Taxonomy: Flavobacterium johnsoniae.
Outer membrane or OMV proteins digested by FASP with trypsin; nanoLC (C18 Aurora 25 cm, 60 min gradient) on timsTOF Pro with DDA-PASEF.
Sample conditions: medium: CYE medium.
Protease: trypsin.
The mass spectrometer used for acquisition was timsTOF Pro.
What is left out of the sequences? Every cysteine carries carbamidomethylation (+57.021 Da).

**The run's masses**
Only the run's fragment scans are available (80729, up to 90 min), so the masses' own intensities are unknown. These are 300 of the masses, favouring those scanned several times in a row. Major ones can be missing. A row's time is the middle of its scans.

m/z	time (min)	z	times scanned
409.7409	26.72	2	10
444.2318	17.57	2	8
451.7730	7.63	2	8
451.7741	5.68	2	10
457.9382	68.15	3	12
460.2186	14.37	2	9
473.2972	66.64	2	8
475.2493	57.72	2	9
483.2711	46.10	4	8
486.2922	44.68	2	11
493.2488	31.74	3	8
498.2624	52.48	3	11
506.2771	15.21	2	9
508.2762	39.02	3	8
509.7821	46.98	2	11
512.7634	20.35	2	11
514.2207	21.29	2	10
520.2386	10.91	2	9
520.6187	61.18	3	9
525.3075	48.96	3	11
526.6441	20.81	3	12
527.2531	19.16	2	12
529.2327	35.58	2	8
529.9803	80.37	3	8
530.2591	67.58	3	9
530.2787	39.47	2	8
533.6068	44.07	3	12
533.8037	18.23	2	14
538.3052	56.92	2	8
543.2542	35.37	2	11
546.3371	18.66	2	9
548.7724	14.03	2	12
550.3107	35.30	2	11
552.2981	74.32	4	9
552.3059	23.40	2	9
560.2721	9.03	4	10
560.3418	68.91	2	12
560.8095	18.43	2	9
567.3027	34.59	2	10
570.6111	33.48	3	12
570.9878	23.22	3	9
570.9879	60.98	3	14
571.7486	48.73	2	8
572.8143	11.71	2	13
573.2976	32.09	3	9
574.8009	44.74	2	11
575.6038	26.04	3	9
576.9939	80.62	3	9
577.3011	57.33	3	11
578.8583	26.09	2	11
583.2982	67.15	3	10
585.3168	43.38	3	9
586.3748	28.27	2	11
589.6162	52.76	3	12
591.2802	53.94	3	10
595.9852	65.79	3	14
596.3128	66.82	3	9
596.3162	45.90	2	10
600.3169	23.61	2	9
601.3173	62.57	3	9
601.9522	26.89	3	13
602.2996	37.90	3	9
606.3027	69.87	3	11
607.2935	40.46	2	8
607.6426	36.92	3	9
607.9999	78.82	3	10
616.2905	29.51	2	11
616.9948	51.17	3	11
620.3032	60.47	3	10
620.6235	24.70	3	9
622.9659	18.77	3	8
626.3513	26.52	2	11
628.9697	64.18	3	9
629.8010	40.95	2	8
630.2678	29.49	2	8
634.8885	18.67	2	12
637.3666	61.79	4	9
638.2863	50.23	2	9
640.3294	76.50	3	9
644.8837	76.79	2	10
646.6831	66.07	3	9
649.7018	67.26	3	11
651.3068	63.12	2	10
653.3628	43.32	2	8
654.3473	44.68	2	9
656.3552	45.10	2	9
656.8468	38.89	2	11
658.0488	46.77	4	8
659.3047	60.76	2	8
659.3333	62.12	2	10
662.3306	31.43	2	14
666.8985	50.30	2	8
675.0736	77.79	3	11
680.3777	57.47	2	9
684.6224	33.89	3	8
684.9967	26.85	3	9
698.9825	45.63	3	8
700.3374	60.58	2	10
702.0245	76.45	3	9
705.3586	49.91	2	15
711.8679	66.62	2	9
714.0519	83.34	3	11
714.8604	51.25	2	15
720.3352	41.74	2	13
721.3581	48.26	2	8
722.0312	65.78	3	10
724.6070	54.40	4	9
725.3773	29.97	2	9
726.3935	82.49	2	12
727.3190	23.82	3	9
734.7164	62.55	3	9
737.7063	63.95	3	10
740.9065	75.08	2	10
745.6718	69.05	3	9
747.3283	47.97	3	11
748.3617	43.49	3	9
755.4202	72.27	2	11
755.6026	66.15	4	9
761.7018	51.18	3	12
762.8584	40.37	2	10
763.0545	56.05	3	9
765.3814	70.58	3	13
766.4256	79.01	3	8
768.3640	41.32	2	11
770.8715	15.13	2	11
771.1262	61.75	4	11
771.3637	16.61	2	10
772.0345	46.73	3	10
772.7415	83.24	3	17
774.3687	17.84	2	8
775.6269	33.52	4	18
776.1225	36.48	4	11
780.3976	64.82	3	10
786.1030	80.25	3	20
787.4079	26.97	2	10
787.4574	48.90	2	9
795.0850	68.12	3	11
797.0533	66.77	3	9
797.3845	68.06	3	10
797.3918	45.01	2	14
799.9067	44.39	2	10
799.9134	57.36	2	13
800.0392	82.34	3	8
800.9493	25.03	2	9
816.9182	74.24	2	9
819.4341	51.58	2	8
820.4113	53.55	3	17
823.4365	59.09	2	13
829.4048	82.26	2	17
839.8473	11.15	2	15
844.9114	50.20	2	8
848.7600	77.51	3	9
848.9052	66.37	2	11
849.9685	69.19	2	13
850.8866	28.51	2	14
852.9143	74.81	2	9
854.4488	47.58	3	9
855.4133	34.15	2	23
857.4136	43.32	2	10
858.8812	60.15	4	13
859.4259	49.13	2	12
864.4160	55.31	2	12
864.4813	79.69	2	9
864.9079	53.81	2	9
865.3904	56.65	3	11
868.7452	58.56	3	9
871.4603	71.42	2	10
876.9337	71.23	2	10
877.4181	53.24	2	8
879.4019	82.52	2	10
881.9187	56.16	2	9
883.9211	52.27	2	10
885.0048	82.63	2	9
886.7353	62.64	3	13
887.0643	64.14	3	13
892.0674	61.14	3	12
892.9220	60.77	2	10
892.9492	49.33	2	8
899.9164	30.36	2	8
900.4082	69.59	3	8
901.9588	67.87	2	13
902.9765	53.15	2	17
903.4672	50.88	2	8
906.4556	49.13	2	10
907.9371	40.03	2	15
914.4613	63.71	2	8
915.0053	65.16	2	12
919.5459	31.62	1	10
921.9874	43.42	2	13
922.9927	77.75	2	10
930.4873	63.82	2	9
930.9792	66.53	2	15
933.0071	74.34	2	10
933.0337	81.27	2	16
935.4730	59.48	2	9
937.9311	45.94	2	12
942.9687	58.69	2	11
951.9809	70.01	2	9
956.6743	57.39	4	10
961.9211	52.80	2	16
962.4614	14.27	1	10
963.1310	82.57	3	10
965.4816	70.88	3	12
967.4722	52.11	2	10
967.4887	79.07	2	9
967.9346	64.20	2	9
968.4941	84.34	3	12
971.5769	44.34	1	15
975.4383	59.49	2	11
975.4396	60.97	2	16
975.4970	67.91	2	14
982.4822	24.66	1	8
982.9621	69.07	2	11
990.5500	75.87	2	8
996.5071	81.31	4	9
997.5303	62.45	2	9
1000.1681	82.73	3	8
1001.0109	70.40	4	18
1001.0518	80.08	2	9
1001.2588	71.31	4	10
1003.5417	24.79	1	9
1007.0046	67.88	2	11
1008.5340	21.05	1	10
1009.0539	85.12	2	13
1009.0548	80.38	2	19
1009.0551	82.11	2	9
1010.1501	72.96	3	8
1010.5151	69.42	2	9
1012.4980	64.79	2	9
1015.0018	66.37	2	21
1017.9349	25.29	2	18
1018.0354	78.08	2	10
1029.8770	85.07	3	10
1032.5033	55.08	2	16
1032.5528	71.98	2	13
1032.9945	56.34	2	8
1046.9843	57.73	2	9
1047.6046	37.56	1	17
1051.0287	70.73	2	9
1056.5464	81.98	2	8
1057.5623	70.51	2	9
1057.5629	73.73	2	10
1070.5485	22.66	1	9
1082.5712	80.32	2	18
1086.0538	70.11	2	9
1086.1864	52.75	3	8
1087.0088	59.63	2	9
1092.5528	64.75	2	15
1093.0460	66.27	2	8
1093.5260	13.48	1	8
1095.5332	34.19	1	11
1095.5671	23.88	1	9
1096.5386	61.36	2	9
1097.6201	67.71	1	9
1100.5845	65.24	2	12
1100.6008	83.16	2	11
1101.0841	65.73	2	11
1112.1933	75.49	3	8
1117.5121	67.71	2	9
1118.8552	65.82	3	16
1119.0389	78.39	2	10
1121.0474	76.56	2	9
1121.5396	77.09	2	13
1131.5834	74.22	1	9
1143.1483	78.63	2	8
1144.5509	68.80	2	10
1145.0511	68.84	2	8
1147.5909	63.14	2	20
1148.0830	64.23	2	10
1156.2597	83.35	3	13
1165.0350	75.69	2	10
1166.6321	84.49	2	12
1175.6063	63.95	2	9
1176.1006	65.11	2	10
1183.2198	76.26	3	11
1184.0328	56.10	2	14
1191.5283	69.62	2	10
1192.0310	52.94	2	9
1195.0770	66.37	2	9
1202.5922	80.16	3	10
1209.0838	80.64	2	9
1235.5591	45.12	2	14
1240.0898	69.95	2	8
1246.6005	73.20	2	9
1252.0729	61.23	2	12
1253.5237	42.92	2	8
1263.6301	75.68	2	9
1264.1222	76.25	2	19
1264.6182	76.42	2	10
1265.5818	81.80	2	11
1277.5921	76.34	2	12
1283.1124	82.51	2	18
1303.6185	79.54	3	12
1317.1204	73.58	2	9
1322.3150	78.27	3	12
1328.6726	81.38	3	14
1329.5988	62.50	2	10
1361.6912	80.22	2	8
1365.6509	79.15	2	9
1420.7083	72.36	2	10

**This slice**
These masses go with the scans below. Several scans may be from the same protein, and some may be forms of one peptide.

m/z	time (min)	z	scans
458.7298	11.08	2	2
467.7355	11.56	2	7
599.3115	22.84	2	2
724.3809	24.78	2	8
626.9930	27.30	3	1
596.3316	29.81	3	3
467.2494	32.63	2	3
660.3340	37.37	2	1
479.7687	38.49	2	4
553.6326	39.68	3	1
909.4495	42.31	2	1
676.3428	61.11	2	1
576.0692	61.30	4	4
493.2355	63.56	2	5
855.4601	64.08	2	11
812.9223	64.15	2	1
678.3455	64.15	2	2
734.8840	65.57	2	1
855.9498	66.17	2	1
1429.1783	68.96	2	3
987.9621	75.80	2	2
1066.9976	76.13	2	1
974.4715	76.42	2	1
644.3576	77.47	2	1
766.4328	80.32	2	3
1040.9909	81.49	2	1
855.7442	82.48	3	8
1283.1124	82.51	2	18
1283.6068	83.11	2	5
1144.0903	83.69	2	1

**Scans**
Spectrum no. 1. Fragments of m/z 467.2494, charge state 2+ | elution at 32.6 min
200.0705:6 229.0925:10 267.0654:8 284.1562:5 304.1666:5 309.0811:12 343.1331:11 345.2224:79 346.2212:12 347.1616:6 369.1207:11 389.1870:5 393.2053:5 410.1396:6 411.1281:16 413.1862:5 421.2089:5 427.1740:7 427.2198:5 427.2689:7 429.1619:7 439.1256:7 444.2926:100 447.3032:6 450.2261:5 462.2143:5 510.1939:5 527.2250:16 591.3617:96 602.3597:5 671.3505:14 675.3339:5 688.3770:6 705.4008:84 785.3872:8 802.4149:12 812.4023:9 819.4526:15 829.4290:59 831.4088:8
Peptide matches:
  NNNFVGLR	near certain
Source protein: Transporter (SAMN05444388_102590, A0A1M5JLB0)
Assigned peaks:
m/z 345.2224: y3
m/z 444.2926: y4
m/z 591.3617: y5
m/z 705.4008: y6
m/z 819.4526: y7
m/z 229.0925: b2
m/z 343.1331: b3
m/z 427.2689: y4-17
m/z 688.3770: y6-17
m/z 802.4149: y7-17
m/z 304.1666: int FVG

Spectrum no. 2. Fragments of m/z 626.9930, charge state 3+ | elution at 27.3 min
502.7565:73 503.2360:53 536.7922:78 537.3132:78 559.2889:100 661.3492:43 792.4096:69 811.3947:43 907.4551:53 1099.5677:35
Peptide matches: none found

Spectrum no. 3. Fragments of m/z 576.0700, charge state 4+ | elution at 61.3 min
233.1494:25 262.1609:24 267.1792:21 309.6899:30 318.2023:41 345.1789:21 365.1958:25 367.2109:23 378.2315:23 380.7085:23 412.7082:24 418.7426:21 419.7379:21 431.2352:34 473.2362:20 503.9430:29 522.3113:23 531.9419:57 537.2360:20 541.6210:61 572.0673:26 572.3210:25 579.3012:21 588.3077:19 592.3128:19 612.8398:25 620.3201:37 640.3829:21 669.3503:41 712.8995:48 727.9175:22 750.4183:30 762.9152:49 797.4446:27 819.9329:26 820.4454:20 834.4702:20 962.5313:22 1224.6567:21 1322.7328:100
Peptide matches:
  HKNLGLNTTVNYILKTENTK	toss-up
Source protein: Transporter (SAMN05444388_102590, A0A1M5JLB0), if the peptide is right
Assigned peaks:
m/z 1322.7328: y11
m/z 762.9152: y13(2+)
m/z 819.9329: y14(2+)
m/z 345.1789: y3-17
m/z 473.2362: y4-18
m/z 380.7085: b7-17(2+)
m/z 431.2352: b8-17(2+)
m/z 588.3077: b11-17(2+)
m/z 669.3503: b12-18(2+)

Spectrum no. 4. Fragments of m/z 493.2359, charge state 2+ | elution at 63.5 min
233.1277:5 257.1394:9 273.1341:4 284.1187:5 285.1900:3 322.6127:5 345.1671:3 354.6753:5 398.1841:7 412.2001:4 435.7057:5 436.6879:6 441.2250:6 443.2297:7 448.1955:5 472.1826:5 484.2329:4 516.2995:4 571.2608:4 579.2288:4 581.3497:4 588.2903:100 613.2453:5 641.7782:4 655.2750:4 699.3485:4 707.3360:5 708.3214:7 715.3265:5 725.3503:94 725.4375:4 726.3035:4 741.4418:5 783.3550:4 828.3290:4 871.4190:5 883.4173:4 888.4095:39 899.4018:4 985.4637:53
Peptide matches:
  PYHFHER	very likely
Source protein: Transporter (SAMN05444388_102590, A0A1M5JLB0)
Assigned peaks:
m/z 441.2250: y3
m/z 588.2903: y4
m/z 725.3503: y5
m/z 888.4095: y6
m/z 398.1841: b3
m/z 273.1341: b4(2+)
m/z 571.2608: y4-17
m/z 707.3360: y5-18
m/z 708.3214: y5-17
m/z 435.7057: y6-18(2+)
m/z 233.1277: a2
m/z 484.2329: precursor-18(2+)
m/z 985.4637: precursor

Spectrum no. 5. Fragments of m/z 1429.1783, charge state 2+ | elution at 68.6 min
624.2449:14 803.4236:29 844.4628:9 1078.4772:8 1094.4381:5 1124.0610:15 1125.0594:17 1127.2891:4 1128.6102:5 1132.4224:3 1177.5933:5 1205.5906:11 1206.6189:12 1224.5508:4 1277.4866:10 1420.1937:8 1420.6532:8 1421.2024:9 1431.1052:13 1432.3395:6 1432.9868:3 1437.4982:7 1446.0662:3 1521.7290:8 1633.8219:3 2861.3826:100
Peptide matches: no peptide assigned

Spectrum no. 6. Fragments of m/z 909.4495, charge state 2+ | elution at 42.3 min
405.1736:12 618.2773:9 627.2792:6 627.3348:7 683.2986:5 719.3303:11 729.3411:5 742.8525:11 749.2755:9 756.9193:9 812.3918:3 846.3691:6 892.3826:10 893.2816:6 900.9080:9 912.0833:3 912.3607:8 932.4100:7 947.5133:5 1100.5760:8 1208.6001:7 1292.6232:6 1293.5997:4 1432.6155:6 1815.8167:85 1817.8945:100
Peptide matches: unidentified

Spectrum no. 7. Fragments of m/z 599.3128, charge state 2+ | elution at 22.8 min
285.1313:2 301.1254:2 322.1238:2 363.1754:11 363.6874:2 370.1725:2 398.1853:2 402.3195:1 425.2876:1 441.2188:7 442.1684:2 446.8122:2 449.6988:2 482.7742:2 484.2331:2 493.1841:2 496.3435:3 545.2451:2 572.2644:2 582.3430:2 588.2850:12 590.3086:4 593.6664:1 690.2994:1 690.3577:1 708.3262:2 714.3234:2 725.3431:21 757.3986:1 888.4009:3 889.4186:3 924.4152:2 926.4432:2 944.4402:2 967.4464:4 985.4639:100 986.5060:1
Against scan 4, this peptide measures about 212.15 Da heavier. The peaks in common include that scan's y3, y4, y5 and y6.
Peptide matches:
  LVPYHFHER	near certain
Source protein: Transporter (SAMN05444388_102590, A0A1M5JLB0)
Assigned peaks:
m/z 441.2188: y3
m/z 588.2850: y4
m/z 725.3431: y5
m/z 363.1754: y5(2+)
m/z 888.4009: y6
m/z 985.4639: y7
m/z 757.3986: b6
m/z 967.4464: y7-18
m/z 590.3086: precursor-18(2+)
m/z 285.1313: int HF
m/z 301.1254: int YH
m/z 545.2451: int PYHF

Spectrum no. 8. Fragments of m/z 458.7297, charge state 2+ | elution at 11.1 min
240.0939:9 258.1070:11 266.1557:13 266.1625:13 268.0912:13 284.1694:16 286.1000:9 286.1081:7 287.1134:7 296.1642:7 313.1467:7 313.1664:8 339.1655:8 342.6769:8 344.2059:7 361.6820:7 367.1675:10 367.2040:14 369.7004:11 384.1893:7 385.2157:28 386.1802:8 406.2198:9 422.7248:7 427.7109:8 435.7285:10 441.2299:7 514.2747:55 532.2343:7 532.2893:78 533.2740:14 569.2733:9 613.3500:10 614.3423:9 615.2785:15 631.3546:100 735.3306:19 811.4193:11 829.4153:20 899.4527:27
Peptide matches:
  DST[Dehydrated]VFTHK	toss-up
  DS[Dehydrated]TVFTHK	long shot
  D[Dehydrated]STVFTHK	long shot
Positional isomers that this scan does not fully resolve.
Source protein: Transporter (SAMN05444388_102590, A0A1M5JLB0)
Assigned peaks for the first candidate:
m/z 284.1694: y2
m/z 385.2157: y3
m/z 532.2893: y4
m/z 631.3546: y5
m/z 286.1000: b3
m/z 532.2343: b5
m/z 367.2040: y3-18
m/z 514.2747: y4-18
m/z 613.3500: y5-18
m/z 268.0912: b3-18
m/z 615.2785: b6-18
m/z 258.1070: a3
m/z 386.1802: int FTH

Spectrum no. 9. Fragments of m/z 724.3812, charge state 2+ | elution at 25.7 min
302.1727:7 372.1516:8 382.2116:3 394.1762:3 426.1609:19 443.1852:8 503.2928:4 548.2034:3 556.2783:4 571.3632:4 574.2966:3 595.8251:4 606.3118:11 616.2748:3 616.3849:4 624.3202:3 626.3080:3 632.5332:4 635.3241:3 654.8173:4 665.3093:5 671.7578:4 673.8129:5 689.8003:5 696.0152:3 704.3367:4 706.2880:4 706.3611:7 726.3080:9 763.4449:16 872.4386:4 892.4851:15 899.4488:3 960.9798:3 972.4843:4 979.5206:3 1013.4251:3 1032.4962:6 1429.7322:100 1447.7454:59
Peptide matches:
  QENAIEFNQVKK	near certain
Source protein: Iron-regulated ABC transporter permease protein SufD (SAMN05444388_101762, A0A1M5H9W3)
Assigned peaks:
m/z 616.3849: y5
m/z 763.4449: y6
m/z 892.4851: y7
m/z 503.2928: y8(2+)
m/z 595.8251: y10(2+)
m/z 372.1516: b3
m/z 443.1852: b4
m/z 556.2783: b5
m/z 426.1609: b4-17
m/z 1447.7454: precursor

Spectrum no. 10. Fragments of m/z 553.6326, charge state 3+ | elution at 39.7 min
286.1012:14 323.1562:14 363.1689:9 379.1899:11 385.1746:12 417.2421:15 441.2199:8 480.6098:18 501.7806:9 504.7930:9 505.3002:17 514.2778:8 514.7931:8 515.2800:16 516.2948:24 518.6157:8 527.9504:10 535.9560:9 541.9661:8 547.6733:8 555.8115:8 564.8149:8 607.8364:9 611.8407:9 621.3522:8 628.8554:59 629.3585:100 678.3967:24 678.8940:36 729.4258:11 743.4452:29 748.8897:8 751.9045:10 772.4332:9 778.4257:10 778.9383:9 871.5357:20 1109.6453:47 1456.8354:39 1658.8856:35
Peptide matches:
  DSTVFTHKLNVGGGVK	likely
  DSTVFTHKVNIGGGVK	long shot
The evidence is split between these peptides.
Source protein: Transporter (SAMN05444388_102590, A0A1M5JLB0), if the peptide is right
Assigned peaks for the first candidate:
m/z 417.2421: y5
m/z 743.4452: y8
m/z 871.5357: y9
m/z 504.7930: y10(2+)
m/z 1109.6453: y11
m/z 628.8554: y12(2+)
m/z 678.3967: y13(2+)
m/z 1456.8354: y14
m/z 772.4332: y15(2+)
m/z 515.2800: b9(2+)
m/z 286.1012: b3-18
m/z 385.1746: b4-18
m/z 1658.8856: precursor
m/z 514.2778: int FTHK
m/z 678.8940: y13(2+) M+1

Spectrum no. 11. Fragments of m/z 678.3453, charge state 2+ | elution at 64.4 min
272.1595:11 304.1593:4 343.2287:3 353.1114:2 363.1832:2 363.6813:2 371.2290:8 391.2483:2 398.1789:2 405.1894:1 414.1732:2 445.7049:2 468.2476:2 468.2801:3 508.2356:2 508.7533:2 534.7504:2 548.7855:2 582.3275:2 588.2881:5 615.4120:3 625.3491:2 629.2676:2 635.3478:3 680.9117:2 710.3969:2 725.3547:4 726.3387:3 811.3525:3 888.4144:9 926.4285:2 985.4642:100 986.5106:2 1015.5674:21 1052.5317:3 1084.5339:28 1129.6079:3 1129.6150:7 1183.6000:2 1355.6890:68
Against scan 7, this peptide measures about 158.06 Da heavier. The peaks in common include scan 7's y4, y5, y5(2+), y6 and y7.
Peptide matches:
  SALVPYHFHER	near certain
Source protein: Transporter (SAMN05444388_102590, A0A1M5JLB0)
Assigned peaks:
m/z 304.1593: y2
m/z 588.2881: y4
m/z 725.3547: y5
m/z 363.1832: y5(2+)
m/z 888.4144: y6
m/z 985.4642: y7
m/z 1084.5339: y8
m/z 272.1595: b3
m/z 371.2290: b4
m/z 468.2801: b5
m/z 1052.5317: b9
m/z 1355.6890: precursor
m/z 811.3525: int PYHFHE

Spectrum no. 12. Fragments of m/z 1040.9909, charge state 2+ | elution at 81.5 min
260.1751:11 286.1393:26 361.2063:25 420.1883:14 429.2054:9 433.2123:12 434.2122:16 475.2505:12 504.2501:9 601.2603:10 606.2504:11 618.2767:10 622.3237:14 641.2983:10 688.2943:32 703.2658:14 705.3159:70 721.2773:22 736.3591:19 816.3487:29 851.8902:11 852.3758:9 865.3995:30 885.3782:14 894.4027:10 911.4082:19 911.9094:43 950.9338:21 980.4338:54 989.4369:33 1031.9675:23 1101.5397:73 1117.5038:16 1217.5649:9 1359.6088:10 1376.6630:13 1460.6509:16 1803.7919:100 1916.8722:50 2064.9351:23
Peptide matches:
  DGIFANSPWIDENFNTIQ	near certain
Source protein: Transporter (SAMN05444388_102590, A0A1M5JLB0)
Assigned peaks:
m/z 361.2063: y3
m/z 475.2505: y4
m/z 622.3237: y5
m/z 736.3591: y6
m/z 865.3995: y7
m/z 980.4338: y8
m/z 1376.6630: y11
m/z 286.1393: b3
m/z 433.2123: b4
m/z 504.2501: b5
m/z 618.2767: b6
m/z 705.3159: b7
m/z 1101.5397: b10
m/z 1359.6088: y11-17
m/z 601.2603: b6-17
m/z 688.2943: b7-17
m/z 1803.7919: b16-18
m/z 1916.8722: b17-18
m/z 1031.9675: precursor-18(2+)
m/z 420.1883: int FANS

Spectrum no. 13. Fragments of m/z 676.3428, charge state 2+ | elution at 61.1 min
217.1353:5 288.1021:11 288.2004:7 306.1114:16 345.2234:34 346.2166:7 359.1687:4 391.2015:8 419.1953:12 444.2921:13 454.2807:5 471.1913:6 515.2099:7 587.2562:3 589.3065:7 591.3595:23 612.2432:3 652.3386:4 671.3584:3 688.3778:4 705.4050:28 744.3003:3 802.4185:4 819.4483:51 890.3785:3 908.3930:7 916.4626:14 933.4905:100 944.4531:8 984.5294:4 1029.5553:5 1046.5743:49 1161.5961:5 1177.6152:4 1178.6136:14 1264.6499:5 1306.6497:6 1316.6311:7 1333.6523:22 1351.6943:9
Against scan 1, this peptide measures about 418.19 Da heavier. Recurring here: that scan's y3, y4, y5, y6 and y7.
Peptide matches:
  SSMLNNNFVGLR	near certain
Source protein: Transporter (SAMN05444388_102590, A0A1M5JLB0)
Assigned peaks:
m/z 288.2004: y2
m/z 345.2234: y3
m/z 444.2921: y4
m/z 591.3595: y5
m/z 705.4050: y6
m/z 819.4483: y7
m/z 933.4905: y8
m/z 1046.5743: y9
m/z 1177.6152: y10
m/z 589.3065: y10(2+)
m/z 1264.6499: y11
m/z 306.1114: b3
m/z 419.1953: b4
m/z 908.3930: b8
m/z 688.3778: y6-17
m/z 802.4185: y7-17
m/z 916.4626: y8-17
m/z 1029.5553: y9-17
m/z 288.1021: b3-18
m/z 744.3003: b7-17
m/z 890.3785: b8-18
m/z 391.2015: a4

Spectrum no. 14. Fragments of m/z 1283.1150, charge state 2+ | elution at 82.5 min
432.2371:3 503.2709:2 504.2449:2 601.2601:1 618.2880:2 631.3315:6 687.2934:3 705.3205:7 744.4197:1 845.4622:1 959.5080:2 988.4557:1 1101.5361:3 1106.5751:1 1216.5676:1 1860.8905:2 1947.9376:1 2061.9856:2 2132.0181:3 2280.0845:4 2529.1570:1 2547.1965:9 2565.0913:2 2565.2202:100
Against scan 12, the neutral mass is about 484.25 Da heavier. Shared peaks include scan 12's b5, b6, b7 and b10. Shifted by that mass: scan 12's y3 to 845.4622 (y7 here), y4 to 959.5080 (y8 here), y5 to 1106.5751 (y9 here), y11 to 1860.8905 (y15 here).
Peptide matches:
  DGIFANSPWIDENFNTIQAWAR	near certain
Source protein: Transporter (SAMN05444388_102590, A0A1M5JLB0)
Assigned peaks:
m/z 432.2371: y3
m/z 503.2709: y4
m/z 631.3315: y5
m/z 744.4197: y6
m/z 845.4622: y7
m/z 959.5080: y8
m/z 1106.5751: y9
m/z 1860.8905: y15
m/z 1947.9376: y16
m/z 2061.9856: y17
m/z 2280.0845: y19
m/z 504.2449: b5
m/z 618.2880: b6
m/z 705.3205: b7
m/z 988.4557: b9
m/z 1101.5361: b10
m/z 1216.5676: b11
m/z 601.2601: b6-17
m/z 2565.2202: precursor

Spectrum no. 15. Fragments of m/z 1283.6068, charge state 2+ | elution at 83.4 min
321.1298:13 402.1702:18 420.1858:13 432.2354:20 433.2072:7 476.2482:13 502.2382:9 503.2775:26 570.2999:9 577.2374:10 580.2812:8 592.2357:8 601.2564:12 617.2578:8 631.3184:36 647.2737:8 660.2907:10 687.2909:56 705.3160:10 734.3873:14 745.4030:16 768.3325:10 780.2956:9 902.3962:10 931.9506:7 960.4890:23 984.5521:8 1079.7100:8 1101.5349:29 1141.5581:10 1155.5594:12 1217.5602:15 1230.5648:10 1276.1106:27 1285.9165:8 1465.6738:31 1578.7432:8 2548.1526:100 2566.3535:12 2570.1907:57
Relative to scan 14, the neutral mass is about 0.98 Da heavier. The peaks in common include that scan's b7, b10, y3 and y4. Moved by the same mass: that scan's y6 to 745.4030, y8 to 960.4890.
Peptide matches:
  DGIFANSPWIDENFNTIQ[Deamidated]AWAR	very likely
Source protein: Transporter (SAMN05444388_102590, A0A1M5JLB0)
Assigned peaks:
m/z 432.2354: y3
m/z 503.2775: y4
m/z 745.4030: y6
m/z 960.4890: y8
m/z 1465.6738: y12
m/z 1578.7432: y13
m/z 433.2072: b4
m/z 705.3160: b7
m/z 1101.5349: b10
m/z 1217.5602: y21-17(2+)
m/z 601.2564: b6-17
m/z 420.1858: int FANS
m/z 476.2482: int FNTI

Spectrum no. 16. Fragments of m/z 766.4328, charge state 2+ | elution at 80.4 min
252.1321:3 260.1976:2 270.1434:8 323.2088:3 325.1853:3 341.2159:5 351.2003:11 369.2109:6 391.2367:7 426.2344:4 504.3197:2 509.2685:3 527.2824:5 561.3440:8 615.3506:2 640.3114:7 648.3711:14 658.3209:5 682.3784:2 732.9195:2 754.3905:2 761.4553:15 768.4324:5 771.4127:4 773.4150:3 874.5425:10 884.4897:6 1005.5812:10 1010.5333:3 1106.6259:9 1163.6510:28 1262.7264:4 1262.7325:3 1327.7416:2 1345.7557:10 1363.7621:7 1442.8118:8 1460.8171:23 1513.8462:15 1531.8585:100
Peptide matches:
  APTVGTMLLSGIMLK	near certain
Source protein: NADH dehydrogenase subunit M (SAMN05444388_101716, A0A1M5H613)
Assigned peaks:
m/z 260.1976: y2
m/z 391.2367: y3
m/z 504.3197: y4
m/z 561.3440: y5
m/z 648.3711: y6
m/z 761.4553: y7
m/z 874.5425: y8
m/z 1005.5812: y9
m/z 1106.6259: y10
m/z 1163.6510: y11
m/z 1262.7264: y12
m/z 1363.7621: y13
m/z 682.3784: y13(2+)
m/z 1460.8171: y14
m/z 270.1434: b3
m/z 369.2109: b4
m/z 426.2344: b5
m/z 527.2824: b6
m/z 658.3209: b7
m/z 771.4127: b8
m/z 884.4897: b9
m/z 1345.7557: y13-18
m/z 1442.8118: y14-18
m/z 252.1321: b3-18
m/z 351.2003: b4-18
m/z 509.2685: b6-18
m/z 640.3114: b7-18
m/z 1010.5333: b11-18
m/z 341.2159: a4
m/z 1531.8585: precursor

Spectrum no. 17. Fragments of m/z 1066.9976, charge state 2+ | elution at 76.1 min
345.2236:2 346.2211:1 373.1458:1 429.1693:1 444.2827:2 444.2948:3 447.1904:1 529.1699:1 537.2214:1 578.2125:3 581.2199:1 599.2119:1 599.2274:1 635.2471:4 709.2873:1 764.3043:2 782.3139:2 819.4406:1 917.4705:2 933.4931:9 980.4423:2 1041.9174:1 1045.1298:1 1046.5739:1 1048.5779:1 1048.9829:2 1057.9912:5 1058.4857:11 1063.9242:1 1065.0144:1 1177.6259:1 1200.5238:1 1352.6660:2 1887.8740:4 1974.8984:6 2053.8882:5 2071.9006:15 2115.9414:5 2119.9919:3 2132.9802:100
Relative to scan 13, the neutral mass is about 781.31 Da heavier. Recurring here: that scan's y3, y4, y7, y8, y9 and y10. Shifted by that mass: that scan's b4 to 1200.5238 (b13 here).
Peptide matches:
  SASGGSMGFSSMLNNNFVGLR	near certain
Source protein: Transporter (SAMN05444388_102590, A0A1M5JLB0)
Assigned peaks:
m/z 345.2236: y3
m/z 444.2948: y4
m/z 819.4406: y7
m/z 933.4931: y8
m/z 1046.5739: y9
m/z 1177.6259: y10
m/z 1887.8740: y18
m/z 1974.8984: y19
m/z 447.1904: b6
m/z 578.2125: b7
m/z 635.2471: b8
m/z 782.3139: b9
m/z 1200.5238: b13
m/z 429.1693: b6-18
m/z 764.3043: b9-18
m/z 1057.9912: precursor-18(2+)
m/z 1058.4857: precursor-17(2+)
m/z 2132.9802: precursor

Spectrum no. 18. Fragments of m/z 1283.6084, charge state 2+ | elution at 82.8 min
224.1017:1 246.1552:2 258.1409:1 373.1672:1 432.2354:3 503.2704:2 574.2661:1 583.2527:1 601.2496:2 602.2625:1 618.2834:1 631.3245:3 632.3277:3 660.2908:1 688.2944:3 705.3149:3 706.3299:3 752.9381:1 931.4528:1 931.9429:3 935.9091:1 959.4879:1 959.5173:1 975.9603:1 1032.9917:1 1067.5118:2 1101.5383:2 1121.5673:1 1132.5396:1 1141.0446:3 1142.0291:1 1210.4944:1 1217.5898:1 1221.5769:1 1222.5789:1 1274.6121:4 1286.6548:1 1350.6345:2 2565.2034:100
The same precursor as scan 15. A modification may sit on another residue here, which would move the fragments between the two sites. Recurring here: scan 15's b7, b10, y3 and y4.
Peptide matches:
  DGIFANSPWIDEN[Deamidated]FNTIQAWAR	likely
  DGIFANSPWIDENFN[Deamidated]TIQAWAR	long shot
Positional isomers that this scan does not fully resolve.
Source protein: Transporter (SAMN05444388_102590, A0A1M5JLB0)
Assigned peaks for the first candidate:
m/z 246.1552: y2
m/z 432.2354: y3
m/z 503.2704: y4
m/z 631.3245: y5
m/z 959.5173: y8
m/z 1221.5769: y10
m/z 1350.6345: y11
m/z 931.4528: y15(2+)
m/z 1067.5118: y18(2+)
m/z 1141.0446: y19(2+)
m/z 618.2834: b6
m/z 705.3149: b7
m/z 1101.5383: b10
m/z 1132.5396: y19-17(2+)
m/z 1217.5898: y21-17(2+)
m/z 601.2496: b6-17
m/z 688.2944: b7-17
m/z 258.1409: a3
m/z 1274.6121: precursor-18(2+)
m/z 1222.5789: y10 M+1

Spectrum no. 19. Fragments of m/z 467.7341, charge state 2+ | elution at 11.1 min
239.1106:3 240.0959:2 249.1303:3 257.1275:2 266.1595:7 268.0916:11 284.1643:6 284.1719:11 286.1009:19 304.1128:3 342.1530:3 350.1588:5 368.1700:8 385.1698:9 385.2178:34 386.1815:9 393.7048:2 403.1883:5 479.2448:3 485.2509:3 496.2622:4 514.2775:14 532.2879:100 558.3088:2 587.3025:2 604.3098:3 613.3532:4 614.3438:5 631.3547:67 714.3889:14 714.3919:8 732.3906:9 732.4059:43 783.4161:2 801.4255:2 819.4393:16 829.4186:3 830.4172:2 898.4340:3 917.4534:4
Peptide matches:
  DSTVFTHK	near certain
Source protein: Transporter (SAMN05444388_102590, A0A1M5JLB0)
Assigned peaks:
m/z 284.1719: y2
m/z 385.2178: y3
m/z 532.2879: y4
m/z 631.3547: y5
m/z 732.4059: y6
m/z 819.4393: y7
m/z 304.1128: b3
m/z 403.1883: b4
m/z 266.1595: y2-18
m/z 514.2775: y4-18
m/z 613.3532: y5-18
m/z 714.3919: y6-18
m/z 801.4255: y7-18
m/z 286.1009: b3-18
m/z 385.1698: b4-18
m/z 368.1700: int FTH-18
m/z 386.1815: int FTH
m/z 485.2509: int VFTH

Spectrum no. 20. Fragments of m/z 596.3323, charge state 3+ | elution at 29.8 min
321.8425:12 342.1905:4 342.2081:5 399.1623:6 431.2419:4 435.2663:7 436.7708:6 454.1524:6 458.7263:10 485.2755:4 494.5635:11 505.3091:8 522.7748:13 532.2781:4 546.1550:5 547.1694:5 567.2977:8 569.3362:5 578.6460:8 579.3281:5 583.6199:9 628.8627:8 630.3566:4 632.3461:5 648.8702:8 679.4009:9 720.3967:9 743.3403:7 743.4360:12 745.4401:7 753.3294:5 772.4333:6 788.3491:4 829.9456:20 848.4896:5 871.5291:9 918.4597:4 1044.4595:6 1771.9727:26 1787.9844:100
Peptide matches:
  KDSTVFTHKLNVGGGVK	very likely
Source protein: Transporter (SAMN05444388_102590, A0A1M5JLB0)
Assigned peaks:
m/z 630.3566: y7
m/z 743.4360: y8
m/z 871.5291: y9
m/z 628.8627: y12(2+)
m/z 772.4333: y15(2+)
m/z 829.9456: y16(2+)
m/z 458.7263: b8(2+)
m/z 522.7748: b9(2+)
m/z 579.3281: b10(2+)
m/z 720.3967: y14-17(2+)

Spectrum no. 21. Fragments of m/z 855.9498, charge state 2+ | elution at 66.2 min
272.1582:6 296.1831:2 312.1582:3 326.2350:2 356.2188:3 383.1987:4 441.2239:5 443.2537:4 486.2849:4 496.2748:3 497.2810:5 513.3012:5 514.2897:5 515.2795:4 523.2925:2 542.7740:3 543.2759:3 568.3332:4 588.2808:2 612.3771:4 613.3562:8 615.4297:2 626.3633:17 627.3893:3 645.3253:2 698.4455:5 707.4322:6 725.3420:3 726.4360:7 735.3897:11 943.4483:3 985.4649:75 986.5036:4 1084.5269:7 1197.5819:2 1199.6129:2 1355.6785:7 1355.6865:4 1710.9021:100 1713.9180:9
Compared with scan 11, this peptide measures about 355.21 Da heavier. Shared peaks include scan 11's y4, y5, y7 and y8. Moved by the same mass: that scan's b4 to 726.4360 (b7 here).
Peptide matches:
  IQ[Deamidated]ISALVPYHFHER	likely
Source protein: Transporter (SAMN05444388_102590, A0A1M5JLB0), if the peptide is right
Assigned peaks:
m/z 441.2239: y3
m/z 588.2808: y4
m/z 725.3420: y5
m/z 985.4649: y7
m/z 1084.5269: y8
m/z 542.7740: y8(2+)
m/z 1355.6865: y11
m/z 356.2188: b3
m/z 443.2537: b4
m/z 514.2897: b5
m/z 726.4360: b7
m/z 496.2748: b5-18
m/z 698.4455: a7
m/z 1710.9021: precursor
m/z 272.1582: int ISA
m/z 543.2759: y8(2+) M+1

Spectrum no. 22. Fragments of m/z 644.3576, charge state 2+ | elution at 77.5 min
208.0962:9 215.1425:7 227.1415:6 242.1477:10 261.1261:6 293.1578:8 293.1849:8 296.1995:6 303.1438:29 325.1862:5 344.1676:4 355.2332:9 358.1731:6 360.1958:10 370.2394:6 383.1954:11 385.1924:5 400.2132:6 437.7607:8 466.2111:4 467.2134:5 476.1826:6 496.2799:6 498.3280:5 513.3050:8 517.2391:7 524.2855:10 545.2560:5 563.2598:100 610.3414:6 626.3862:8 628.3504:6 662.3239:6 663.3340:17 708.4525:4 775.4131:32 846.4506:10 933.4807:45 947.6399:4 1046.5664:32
Peptide matches:
  IQISALVPYHF	near certain
Source protein: Transporter (SAMN05444388_102590, A0A1M5JLB0)
Assigned peaks:
m/z 303.1438: y2
m/z 466.2111: y3
m/z 563.2598: y4
m/z 662.3239: y5
m/z 775.4131: y6
m/z 846.4506: y7
m/z 933.4807: y8
m/z 1046.5664: y9
m/z 242.1477: b2
m/z 355.2332: b3
m/z 513.3050: b5
m/z 626.3862: b6
m/z 496.2799: b5-17

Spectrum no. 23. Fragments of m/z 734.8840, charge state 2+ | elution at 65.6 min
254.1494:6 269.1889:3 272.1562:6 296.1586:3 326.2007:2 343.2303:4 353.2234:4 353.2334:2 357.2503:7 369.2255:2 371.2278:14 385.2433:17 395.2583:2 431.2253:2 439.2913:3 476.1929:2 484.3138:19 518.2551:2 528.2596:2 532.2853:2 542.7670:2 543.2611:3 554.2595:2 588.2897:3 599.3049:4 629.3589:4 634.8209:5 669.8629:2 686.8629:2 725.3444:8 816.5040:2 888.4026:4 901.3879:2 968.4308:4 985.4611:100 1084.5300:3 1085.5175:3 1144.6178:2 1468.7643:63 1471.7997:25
Relative to scan 11, this peptide measures about 113.08 Da heavier. Shared peaks include scan 11's y4, y5, y6, y7 and y8. Moved by the same mass: that scan's b3 to 385.2433 (b4 here), b4 to 484.3138 (b5 here).
Peptide matches:
  ISALVPYHFHER	near certain
Source protein: Transporter (SAMN05444388_102590, A0A1M5JLB0)
Assigned peaks:
m/z 588.2897: y4
m/z 725.3444: y5
m/z 888.4026: y6
m/z 985.4611: y7
m/z 1084.5300: y8
m/z 542.7670: y8(2+)
m/z 599.3049: y9(2+)
m/z 634.8209: y10(2+)
m/z 272.1562: b3
m/z 385.2433: b4
m/z 484.3138: b5
m/z 968.4308: y7-17
m/z 254.1494: b3-18
m/z 357.2503: a4
m/z 1468.7643: precursor
m/z 371.2278: int SALV

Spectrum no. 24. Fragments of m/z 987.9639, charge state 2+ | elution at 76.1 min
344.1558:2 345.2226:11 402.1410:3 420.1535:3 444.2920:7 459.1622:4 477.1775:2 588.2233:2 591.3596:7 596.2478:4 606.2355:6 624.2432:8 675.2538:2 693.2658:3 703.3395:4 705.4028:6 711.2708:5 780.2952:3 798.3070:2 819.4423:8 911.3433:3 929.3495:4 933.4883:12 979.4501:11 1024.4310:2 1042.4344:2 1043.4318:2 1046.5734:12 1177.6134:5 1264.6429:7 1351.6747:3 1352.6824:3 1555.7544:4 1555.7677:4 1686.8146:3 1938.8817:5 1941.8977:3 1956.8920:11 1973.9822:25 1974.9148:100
Compared with scan 17, this peptide measures about 158.07 Da lighter. The peaks in common include that scan's y3, y4, y7, y8, y9 and y10. Shifted by that mass: scan 17's b7 to 420.1535 (b5 here), b8 to 477.1775 (b6 here), b9 to 624.2432 (b7 here), b13 to 1042.4344 (b11 here).
Peptide matches:
  SGGSMGFSSMLNNNFVGLR	near certain
Source protein: Transporter (SAMN05444388_102590, A0A1M5JLB0)
Assigned peaks:
m/z 345.2226: y3
m/z 444.2920: y4
m/z 591.3596: y5
m/z 705.4028: y6
m/z 819.4423: y7
m/z 933.4883: y8
m/z 1046.5734: y9
m/z 1177.6134: y10
m/z 1264.6429: y11
m/z 1351.6747: y12
m/z 1555.7677: y14
m/z 1686.8146: y15
m/z 420.1535: b5
m/z 477.1775: b6
m/z 624.2432: b7
m/z 711.2708: b8
m/z 798.3070: b9
m/z 929.3495: b10
m/z 1042.4344: b11
m/z 402.1410: b5-18
m/z 459.1622: b6-18
m/z 606.2355: b7-18
m/z 693.2658: b8-18
m/z 780.2952: b9-18
m/z 911.3433: b10-18
m/z 596.2478: a7
m/z 979.4501: precursor-17(2+)
m/z 1974.9148: precursor
m/z 1043.4318: b11 M+1
m/z 1352.6824: y12 M+1

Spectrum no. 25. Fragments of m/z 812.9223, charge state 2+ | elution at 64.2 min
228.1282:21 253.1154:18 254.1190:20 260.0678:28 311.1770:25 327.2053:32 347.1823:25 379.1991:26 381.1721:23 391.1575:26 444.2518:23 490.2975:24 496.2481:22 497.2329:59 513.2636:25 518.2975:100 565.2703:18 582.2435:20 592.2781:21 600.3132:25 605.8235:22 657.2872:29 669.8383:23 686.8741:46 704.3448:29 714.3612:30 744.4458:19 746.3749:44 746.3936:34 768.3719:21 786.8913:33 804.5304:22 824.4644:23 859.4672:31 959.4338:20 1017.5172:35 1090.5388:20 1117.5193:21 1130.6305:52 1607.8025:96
Peptide matches:
  FKEINNLGTINQSF	near certain
Source protein: Transporter (SAMN05444388_102590, A0A1M5JLB0)
Assigned peaks:
m/z 253.1154: y2
m/z 381.1721: y3
m/z 518.2975: b4
m/z 746.3749: b6
m/z 859.4672: b7
m/z 1017.5172: b9
m/z 1130.6305: b10
m/z 686.8741: b12(2+)
m/z 490.2975: a4

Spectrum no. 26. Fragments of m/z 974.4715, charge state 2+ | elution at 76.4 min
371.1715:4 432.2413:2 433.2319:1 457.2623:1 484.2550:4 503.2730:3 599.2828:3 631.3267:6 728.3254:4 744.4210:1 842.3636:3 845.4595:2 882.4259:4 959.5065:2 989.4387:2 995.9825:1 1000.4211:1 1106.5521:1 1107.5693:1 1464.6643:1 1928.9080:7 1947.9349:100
Against scan 14, this peptide measures about 617.29 Da lighter. Shared peaks include scan 14's y3, y4, y5, y6, y7, y8 and y9. Shifted by that mass: that scan's b9 to 371.1715 (b3 here), b10 to 484.2550 (b4 here), b11 to 599.2828 (b5 here).
Peptide matches:
  SPWIDENFNTIQAWAR	near certain
Source protein: Transporter (SAMN05444388_102590, A0A1M5JLB0)
Assigned peaks:
m/z 432.2413: y3
m/z 503.2730: y4
m/z 631.3267: y5
m/z 744.4210: y6
m/z 845.4595: y7
m/z 959.5065: y8
m/z 1106.5521: y9
m/z 1464.6643: y12
m/z 882.4259: y14(2+)
m/z 371.1715: b3
m/z 484.2550: b4
m/z 599.2828: b5
m/z 728.3254: b6
m/z 842.3636: b7
m/z 989.4387: b8
m/z 1947.9349: precursor

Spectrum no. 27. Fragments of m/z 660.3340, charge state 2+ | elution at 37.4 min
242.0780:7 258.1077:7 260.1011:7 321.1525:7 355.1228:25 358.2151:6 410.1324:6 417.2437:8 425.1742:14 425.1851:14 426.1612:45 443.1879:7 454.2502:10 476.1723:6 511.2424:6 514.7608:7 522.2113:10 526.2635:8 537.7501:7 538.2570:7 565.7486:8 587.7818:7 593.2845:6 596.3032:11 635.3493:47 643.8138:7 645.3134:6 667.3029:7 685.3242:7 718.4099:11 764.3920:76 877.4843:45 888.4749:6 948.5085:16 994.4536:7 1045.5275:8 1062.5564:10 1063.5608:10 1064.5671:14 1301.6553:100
Relative to scan 9, this peptide measures about 128.09 Da lighter. Shared peaks include scan 9's b4. Moved by the same mass: that scan's y6 to 635.3493 (y5 here), y7 to 764.3920 (y6 here).
Peptide matches:
  QENAIEFNQVK	near certain
Source protein: Iron-regulated ABC transporter permease protein SufD (SAMN05444388_101762, A0A1M5H9W3)
Assigned peaks:
m/z 635.3493: y5
m/z 764.3920: y6
m/z 877.4843: y7
m/z 948.5085: y8
m/z 1062.5564: y9
m/z 596.3032: y10(2+)
m/z 258.1077: b2
m/z 443.1879: b4
m/z 1045.5275: y9-17
m/z 355.1228: b3-17
m/z 425.1742: b4-18
m/z 426.1612: b4-17
m/z 538.2570: b5-18
m/z 667.3029: b6-18
m/z 1063.5608: y9 M+1
m/z 1064.5671: y9 M+2

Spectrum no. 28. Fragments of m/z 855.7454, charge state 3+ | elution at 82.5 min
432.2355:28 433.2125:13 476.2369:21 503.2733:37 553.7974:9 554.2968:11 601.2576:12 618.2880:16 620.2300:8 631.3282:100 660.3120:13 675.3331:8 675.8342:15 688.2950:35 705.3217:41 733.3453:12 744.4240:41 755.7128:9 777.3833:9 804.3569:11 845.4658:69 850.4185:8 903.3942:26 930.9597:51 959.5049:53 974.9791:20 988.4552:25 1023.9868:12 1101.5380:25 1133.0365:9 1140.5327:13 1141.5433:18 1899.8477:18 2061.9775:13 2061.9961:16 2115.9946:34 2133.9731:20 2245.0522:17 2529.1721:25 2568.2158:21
Same neutral mass as scan 14, in a different charge state and at about the same time. Shared peaks include scan 14's b10, y3, y4, y5, y6, y7, y8 and y17.
Peptide matches:
  DGIFANSPWIDENFNTIQAWAR	near certain
Source protein: Transporter (SAMN05444388_102590, A0A1M5JLB0)
Assigned peaks:
m/z 432.2355: y3
m/z 503.2733: y4
m/z 631.3282: y5
m/z 744.4240: y6
m/z 845.4658: y7
m/z 959.5049: y8
m/z 553.7974: y9(2+)
m/z 675.3331: y11(2+)
m/z 930.9597: y15(2+)
m/z 2061.9775: y17
m/z 1140.5327: y19(2+)
m/z 433.2125: b4
m/z 618.2880: b6
m/z 705.3217: b7
m/z 988.4552: b9
m/z 1101.5380: b10
m/z 2133.9731: b19
m/z 601.2576: b6-17
m/z 688.2950: b7-17
m/z 2115.9946: b19-18
m/z 554.2968: y9(2+) M+1

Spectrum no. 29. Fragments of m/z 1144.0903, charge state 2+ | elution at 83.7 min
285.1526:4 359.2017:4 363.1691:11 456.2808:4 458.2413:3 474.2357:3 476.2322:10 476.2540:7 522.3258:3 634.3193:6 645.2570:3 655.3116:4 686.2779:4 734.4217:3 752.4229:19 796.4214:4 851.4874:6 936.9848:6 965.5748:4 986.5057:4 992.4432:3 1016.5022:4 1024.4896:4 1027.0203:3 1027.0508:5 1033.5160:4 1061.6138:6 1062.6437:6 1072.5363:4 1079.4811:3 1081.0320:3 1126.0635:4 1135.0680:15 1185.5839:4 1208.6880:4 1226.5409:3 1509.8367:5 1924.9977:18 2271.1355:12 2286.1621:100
Peptide matches:
  SFQLGTGSWDFPLVTEYVIK	very likely
Source protein: Transporter (SAMN05444388_102590, A0A1M5JLB0)
Assigned peaks:
m/z 522.3258: y4
m/z 752.4229: y6
m/z 851.4874: y7
m/z 1061.6138: y9
m/z 1208.6880: y10
m/z 1924.9977: y17
m/z 1027.0508: y18(2+)
m/z 363.1691: b3
m/z 476.2540: b4
m/z 634.3193: b6
m/z 1079.4811: b10
m/z 1226.5409: b11
m/z 734.4217: y6-18
m/z 458.2413: b4-18
m/z 1135.0680: precursor-18(2+)

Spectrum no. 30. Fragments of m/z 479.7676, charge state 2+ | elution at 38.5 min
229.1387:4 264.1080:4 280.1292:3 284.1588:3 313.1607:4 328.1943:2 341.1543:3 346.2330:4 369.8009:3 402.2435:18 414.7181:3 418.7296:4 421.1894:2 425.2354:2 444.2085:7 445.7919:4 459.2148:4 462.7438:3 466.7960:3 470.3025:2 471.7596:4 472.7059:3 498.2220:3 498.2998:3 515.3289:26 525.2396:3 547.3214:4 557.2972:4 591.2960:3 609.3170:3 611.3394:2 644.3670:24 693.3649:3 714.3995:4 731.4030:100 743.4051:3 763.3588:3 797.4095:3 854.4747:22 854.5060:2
Peptide matches:
  NISELGGIR	near certain
Source protein: NADH dehydrogenase subunit M (SAMN05444388_101716, A0A1M5H613)
Assigned peaks:
m/z 402.2435: y4
m/z 515.3289: y5
m/z 644.3670: y6
m/z 731.4030: y7
m/z 444.2085: b4
m/z 557.2972: b5
m/z 328.1943: y3-17
m/z 498.2998: y5-17

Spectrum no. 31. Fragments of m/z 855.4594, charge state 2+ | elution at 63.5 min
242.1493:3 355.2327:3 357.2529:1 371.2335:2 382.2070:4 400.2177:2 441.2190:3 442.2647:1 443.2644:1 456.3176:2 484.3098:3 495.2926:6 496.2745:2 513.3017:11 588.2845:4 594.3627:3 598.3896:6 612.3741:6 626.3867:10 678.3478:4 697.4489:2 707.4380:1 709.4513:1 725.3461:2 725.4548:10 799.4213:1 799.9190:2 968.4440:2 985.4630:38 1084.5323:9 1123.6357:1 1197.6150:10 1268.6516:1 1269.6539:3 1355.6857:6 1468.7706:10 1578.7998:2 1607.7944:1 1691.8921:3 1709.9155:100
Compared with scan 23, this peptide measures about 241.15 Da heavier. The peaks in common include scan 23's y4, y5, y7 and y8. Shifted by that mass: scan 23's b3 to 513.3017 (b5 here), b4 to 626.3867 (b6 here), b5 to 725.4548 (b7 here).
Peptide matches:
  IQISALVPYHFHER	near certain
Source protein: Transporter (SAMN05444388_102590, A0A1M5JLB0)
Assigned peaks:
m/z 441.2190: y3
m/z 588.2845: y4
m/z 725.3461: y5
m/z 985.4630: y7
m/z 1084.5323: y8
m/z 1197.6150: y9
m/z 1268.6516: y10
m/z 1355.6857: y11
m/z 678.3478: y11(2+)
m/z 1468.7706: y12
m/z 242.1493: b2
m/z 355.2327: b3
m/z 442.2647: b4
m/z 513.3017: b5
m/z 626.3867: b6
m/z 725.4548: b7
m/z 968.4440: y7-17
m/z 495.2926: b5-18
m/z 496.2745: b5-17
m/z 707.4380: b7-18
m/z 598.3896: a6
m/z 1709.9155: precursor
m/z 400.2177: int QISA

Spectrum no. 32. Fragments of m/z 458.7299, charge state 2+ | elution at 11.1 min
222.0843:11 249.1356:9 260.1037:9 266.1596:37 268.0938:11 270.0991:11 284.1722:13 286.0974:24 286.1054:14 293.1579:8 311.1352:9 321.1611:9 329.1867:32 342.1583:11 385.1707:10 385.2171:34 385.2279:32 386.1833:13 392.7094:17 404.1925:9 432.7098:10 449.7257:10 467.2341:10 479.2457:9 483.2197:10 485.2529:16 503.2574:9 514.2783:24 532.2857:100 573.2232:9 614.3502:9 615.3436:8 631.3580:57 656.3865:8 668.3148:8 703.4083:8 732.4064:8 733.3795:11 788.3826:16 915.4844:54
Relative to scan 19, the neutral mass is about 18.01 Da lighter. Recurring here: that scan's y2, y3, y4, y5 and y6. Moved by the same mass: that scan's b3 to 286.1054, b4 to 385.1707.
Peptide matches:
  DS[Dehydrated]TVFTHK	toss-up
  D[Dehydrated]STVFTHK	long shot
Positional isomers that this scan does not fully resolve.
Source protein: Transporter (SAMN05444388_102590, A0A1M5JLB0)
Assigned peaks for the first candidate:
m/z 284.1722: y2
m/z 385.2171: y3
m/z 532.2857: y4
m/z 631.3580: y5
m/z 732.4064: y6
m/z 286.1054: b3
m/z 385.1707: b4
m/z 266.1596: y2-18
m/z 514.2783: y4-18
m/z 392.7094: y7-17(2+)
m/z 268.0938: b3-18
m/z 449.7257: precursor-18(2+)
m/z 386.1833: int FTH
m/z 485.2529: int VFTH

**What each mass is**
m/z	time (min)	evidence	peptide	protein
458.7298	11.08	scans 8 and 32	DS[Dehydrated]TVFTHK (site uncertain)	Transporter (A0A1M5JLB0)
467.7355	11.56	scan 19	DSTVFTHK	Transporter (A0A1M5JLB0)
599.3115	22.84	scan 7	LVPYHFHER	Transporter (A0A1M5JLB0)
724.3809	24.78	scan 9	QENAIEFNQVKK	Iron-regulated ABC transporter permease protein SufD (A0A1M5H9W3)
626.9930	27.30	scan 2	unassigned	-
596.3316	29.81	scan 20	KDSTVFTHKLNVGGGVK	Transporter (A0A1M5JLB0)
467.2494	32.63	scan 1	NNNFVGLR	Transporter (A0A1M5JLB0)
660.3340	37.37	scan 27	QENAIEFNQVK	Iron-regulated ABC transporter permease protein SufD (A0A1M5H9W3)
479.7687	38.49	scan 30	NISELGGIR	NADH dehydrogenase subunit M (A0A1M5H613)
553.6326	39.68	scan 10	DSTVFTHKLNVGGGVK (uncertain)	Transporter (A0A1M5JLB0), if the peptide is right
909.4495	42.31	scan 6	unassigned	-
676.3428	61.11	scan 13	SSMLNNNFVGLR	Transporter (A0A1M5JLB0)
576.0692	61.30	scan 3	HKNLGLNTTVNYILKTENTK (uncertain)	Transporter (A0A1M5JLB0), if the peptide is right
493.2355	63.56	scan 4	PYHFHER	Transporter (A0A1M5JLB0)
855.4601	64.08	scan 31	IQISALVPYHFHER	Transporter (A0A1M5JLB0)
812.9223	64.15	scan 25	FKEINNLGTINQSF	Transporter (A0A1M5JLB0)
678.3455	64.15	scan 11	SALVPYHFHER	Transporter (A0A1M5JLB0)
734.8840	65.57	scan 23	ISALVPYHFHER	Transporter (A0A1M5JLB0)
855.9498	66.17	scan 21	IQ[Deamidated]ISALVPYHFHER (uncertain)	Transporter (A0A1M5JLB0), if the peptide is right
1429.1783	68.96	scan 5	unassigned	-
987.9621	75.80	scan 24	SGGSMGFSSMLNNNFVGLR	Transporter (A0A1M5JLB0)
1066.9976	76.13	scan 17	SASGGSMGFSSMLNNNFVGLR	Transporter (A0A1M5JLB0)
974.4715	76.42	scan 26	SPWIDENFNTIQAWAR	Transporter (A0A1M5JLB0)
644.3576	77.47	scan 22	IQISALVPYHF	Transporter (A0A1M5JLB0)
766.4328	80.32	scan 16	APTVGTMLLSGIMLK	NADH dehydrogenase subunit M (A0A1M5H613)
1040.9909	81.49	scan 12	DGIFANSPWIDENFNTIQ	Transporter (A0A1M5JLB0)
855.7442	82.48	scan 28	DGIFANSPWIDENFNTIQAWAR	Transporter (A0A1M5JLB0)
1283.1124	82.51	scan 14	DGIFANSPWIDENFNTIQAWAR	Transporter (A0A1M5JLB0)
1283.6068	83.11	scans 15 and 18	DGIFANSPWIDENFNTIQ[Deamidated]AWAR	Transporter (A0A1M5JLB0)
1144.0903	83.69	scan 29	SFQLGTGSWDFPLVTEYVIK	Transporter (A0A1M5JLB0)

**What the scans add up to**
- Scans 1, 4, 7, 8, 11, 12, 13, 14, 15, 17, 18, 19, 20, 22, 23, 24, 25, 26, 28, 29, 31 and 32: 17 peptides of Transporter (SAMN05444388_102590, A0A1M5JLB0). These scans cover residues 47-67, 77-98, 105-118, 146-162 and 168-199 of its 319 residues. Scans 3, 10 and 21 may belong here too.
- Scans 9 and 27: 2 peptides of Iron-regulated ABC transporter permease protein SufD (SAMN05444388_101762, A0A1M5H9W3). These scans cover residues 67-78 of its 438 residues.
- Scans 16 and 30: 2 peptides of NADH dehydrogenase subunit M (SAMN05444388_101716, A0A1M5H613). These scans cover residues 231-245 and 350-358 of its 483 residues.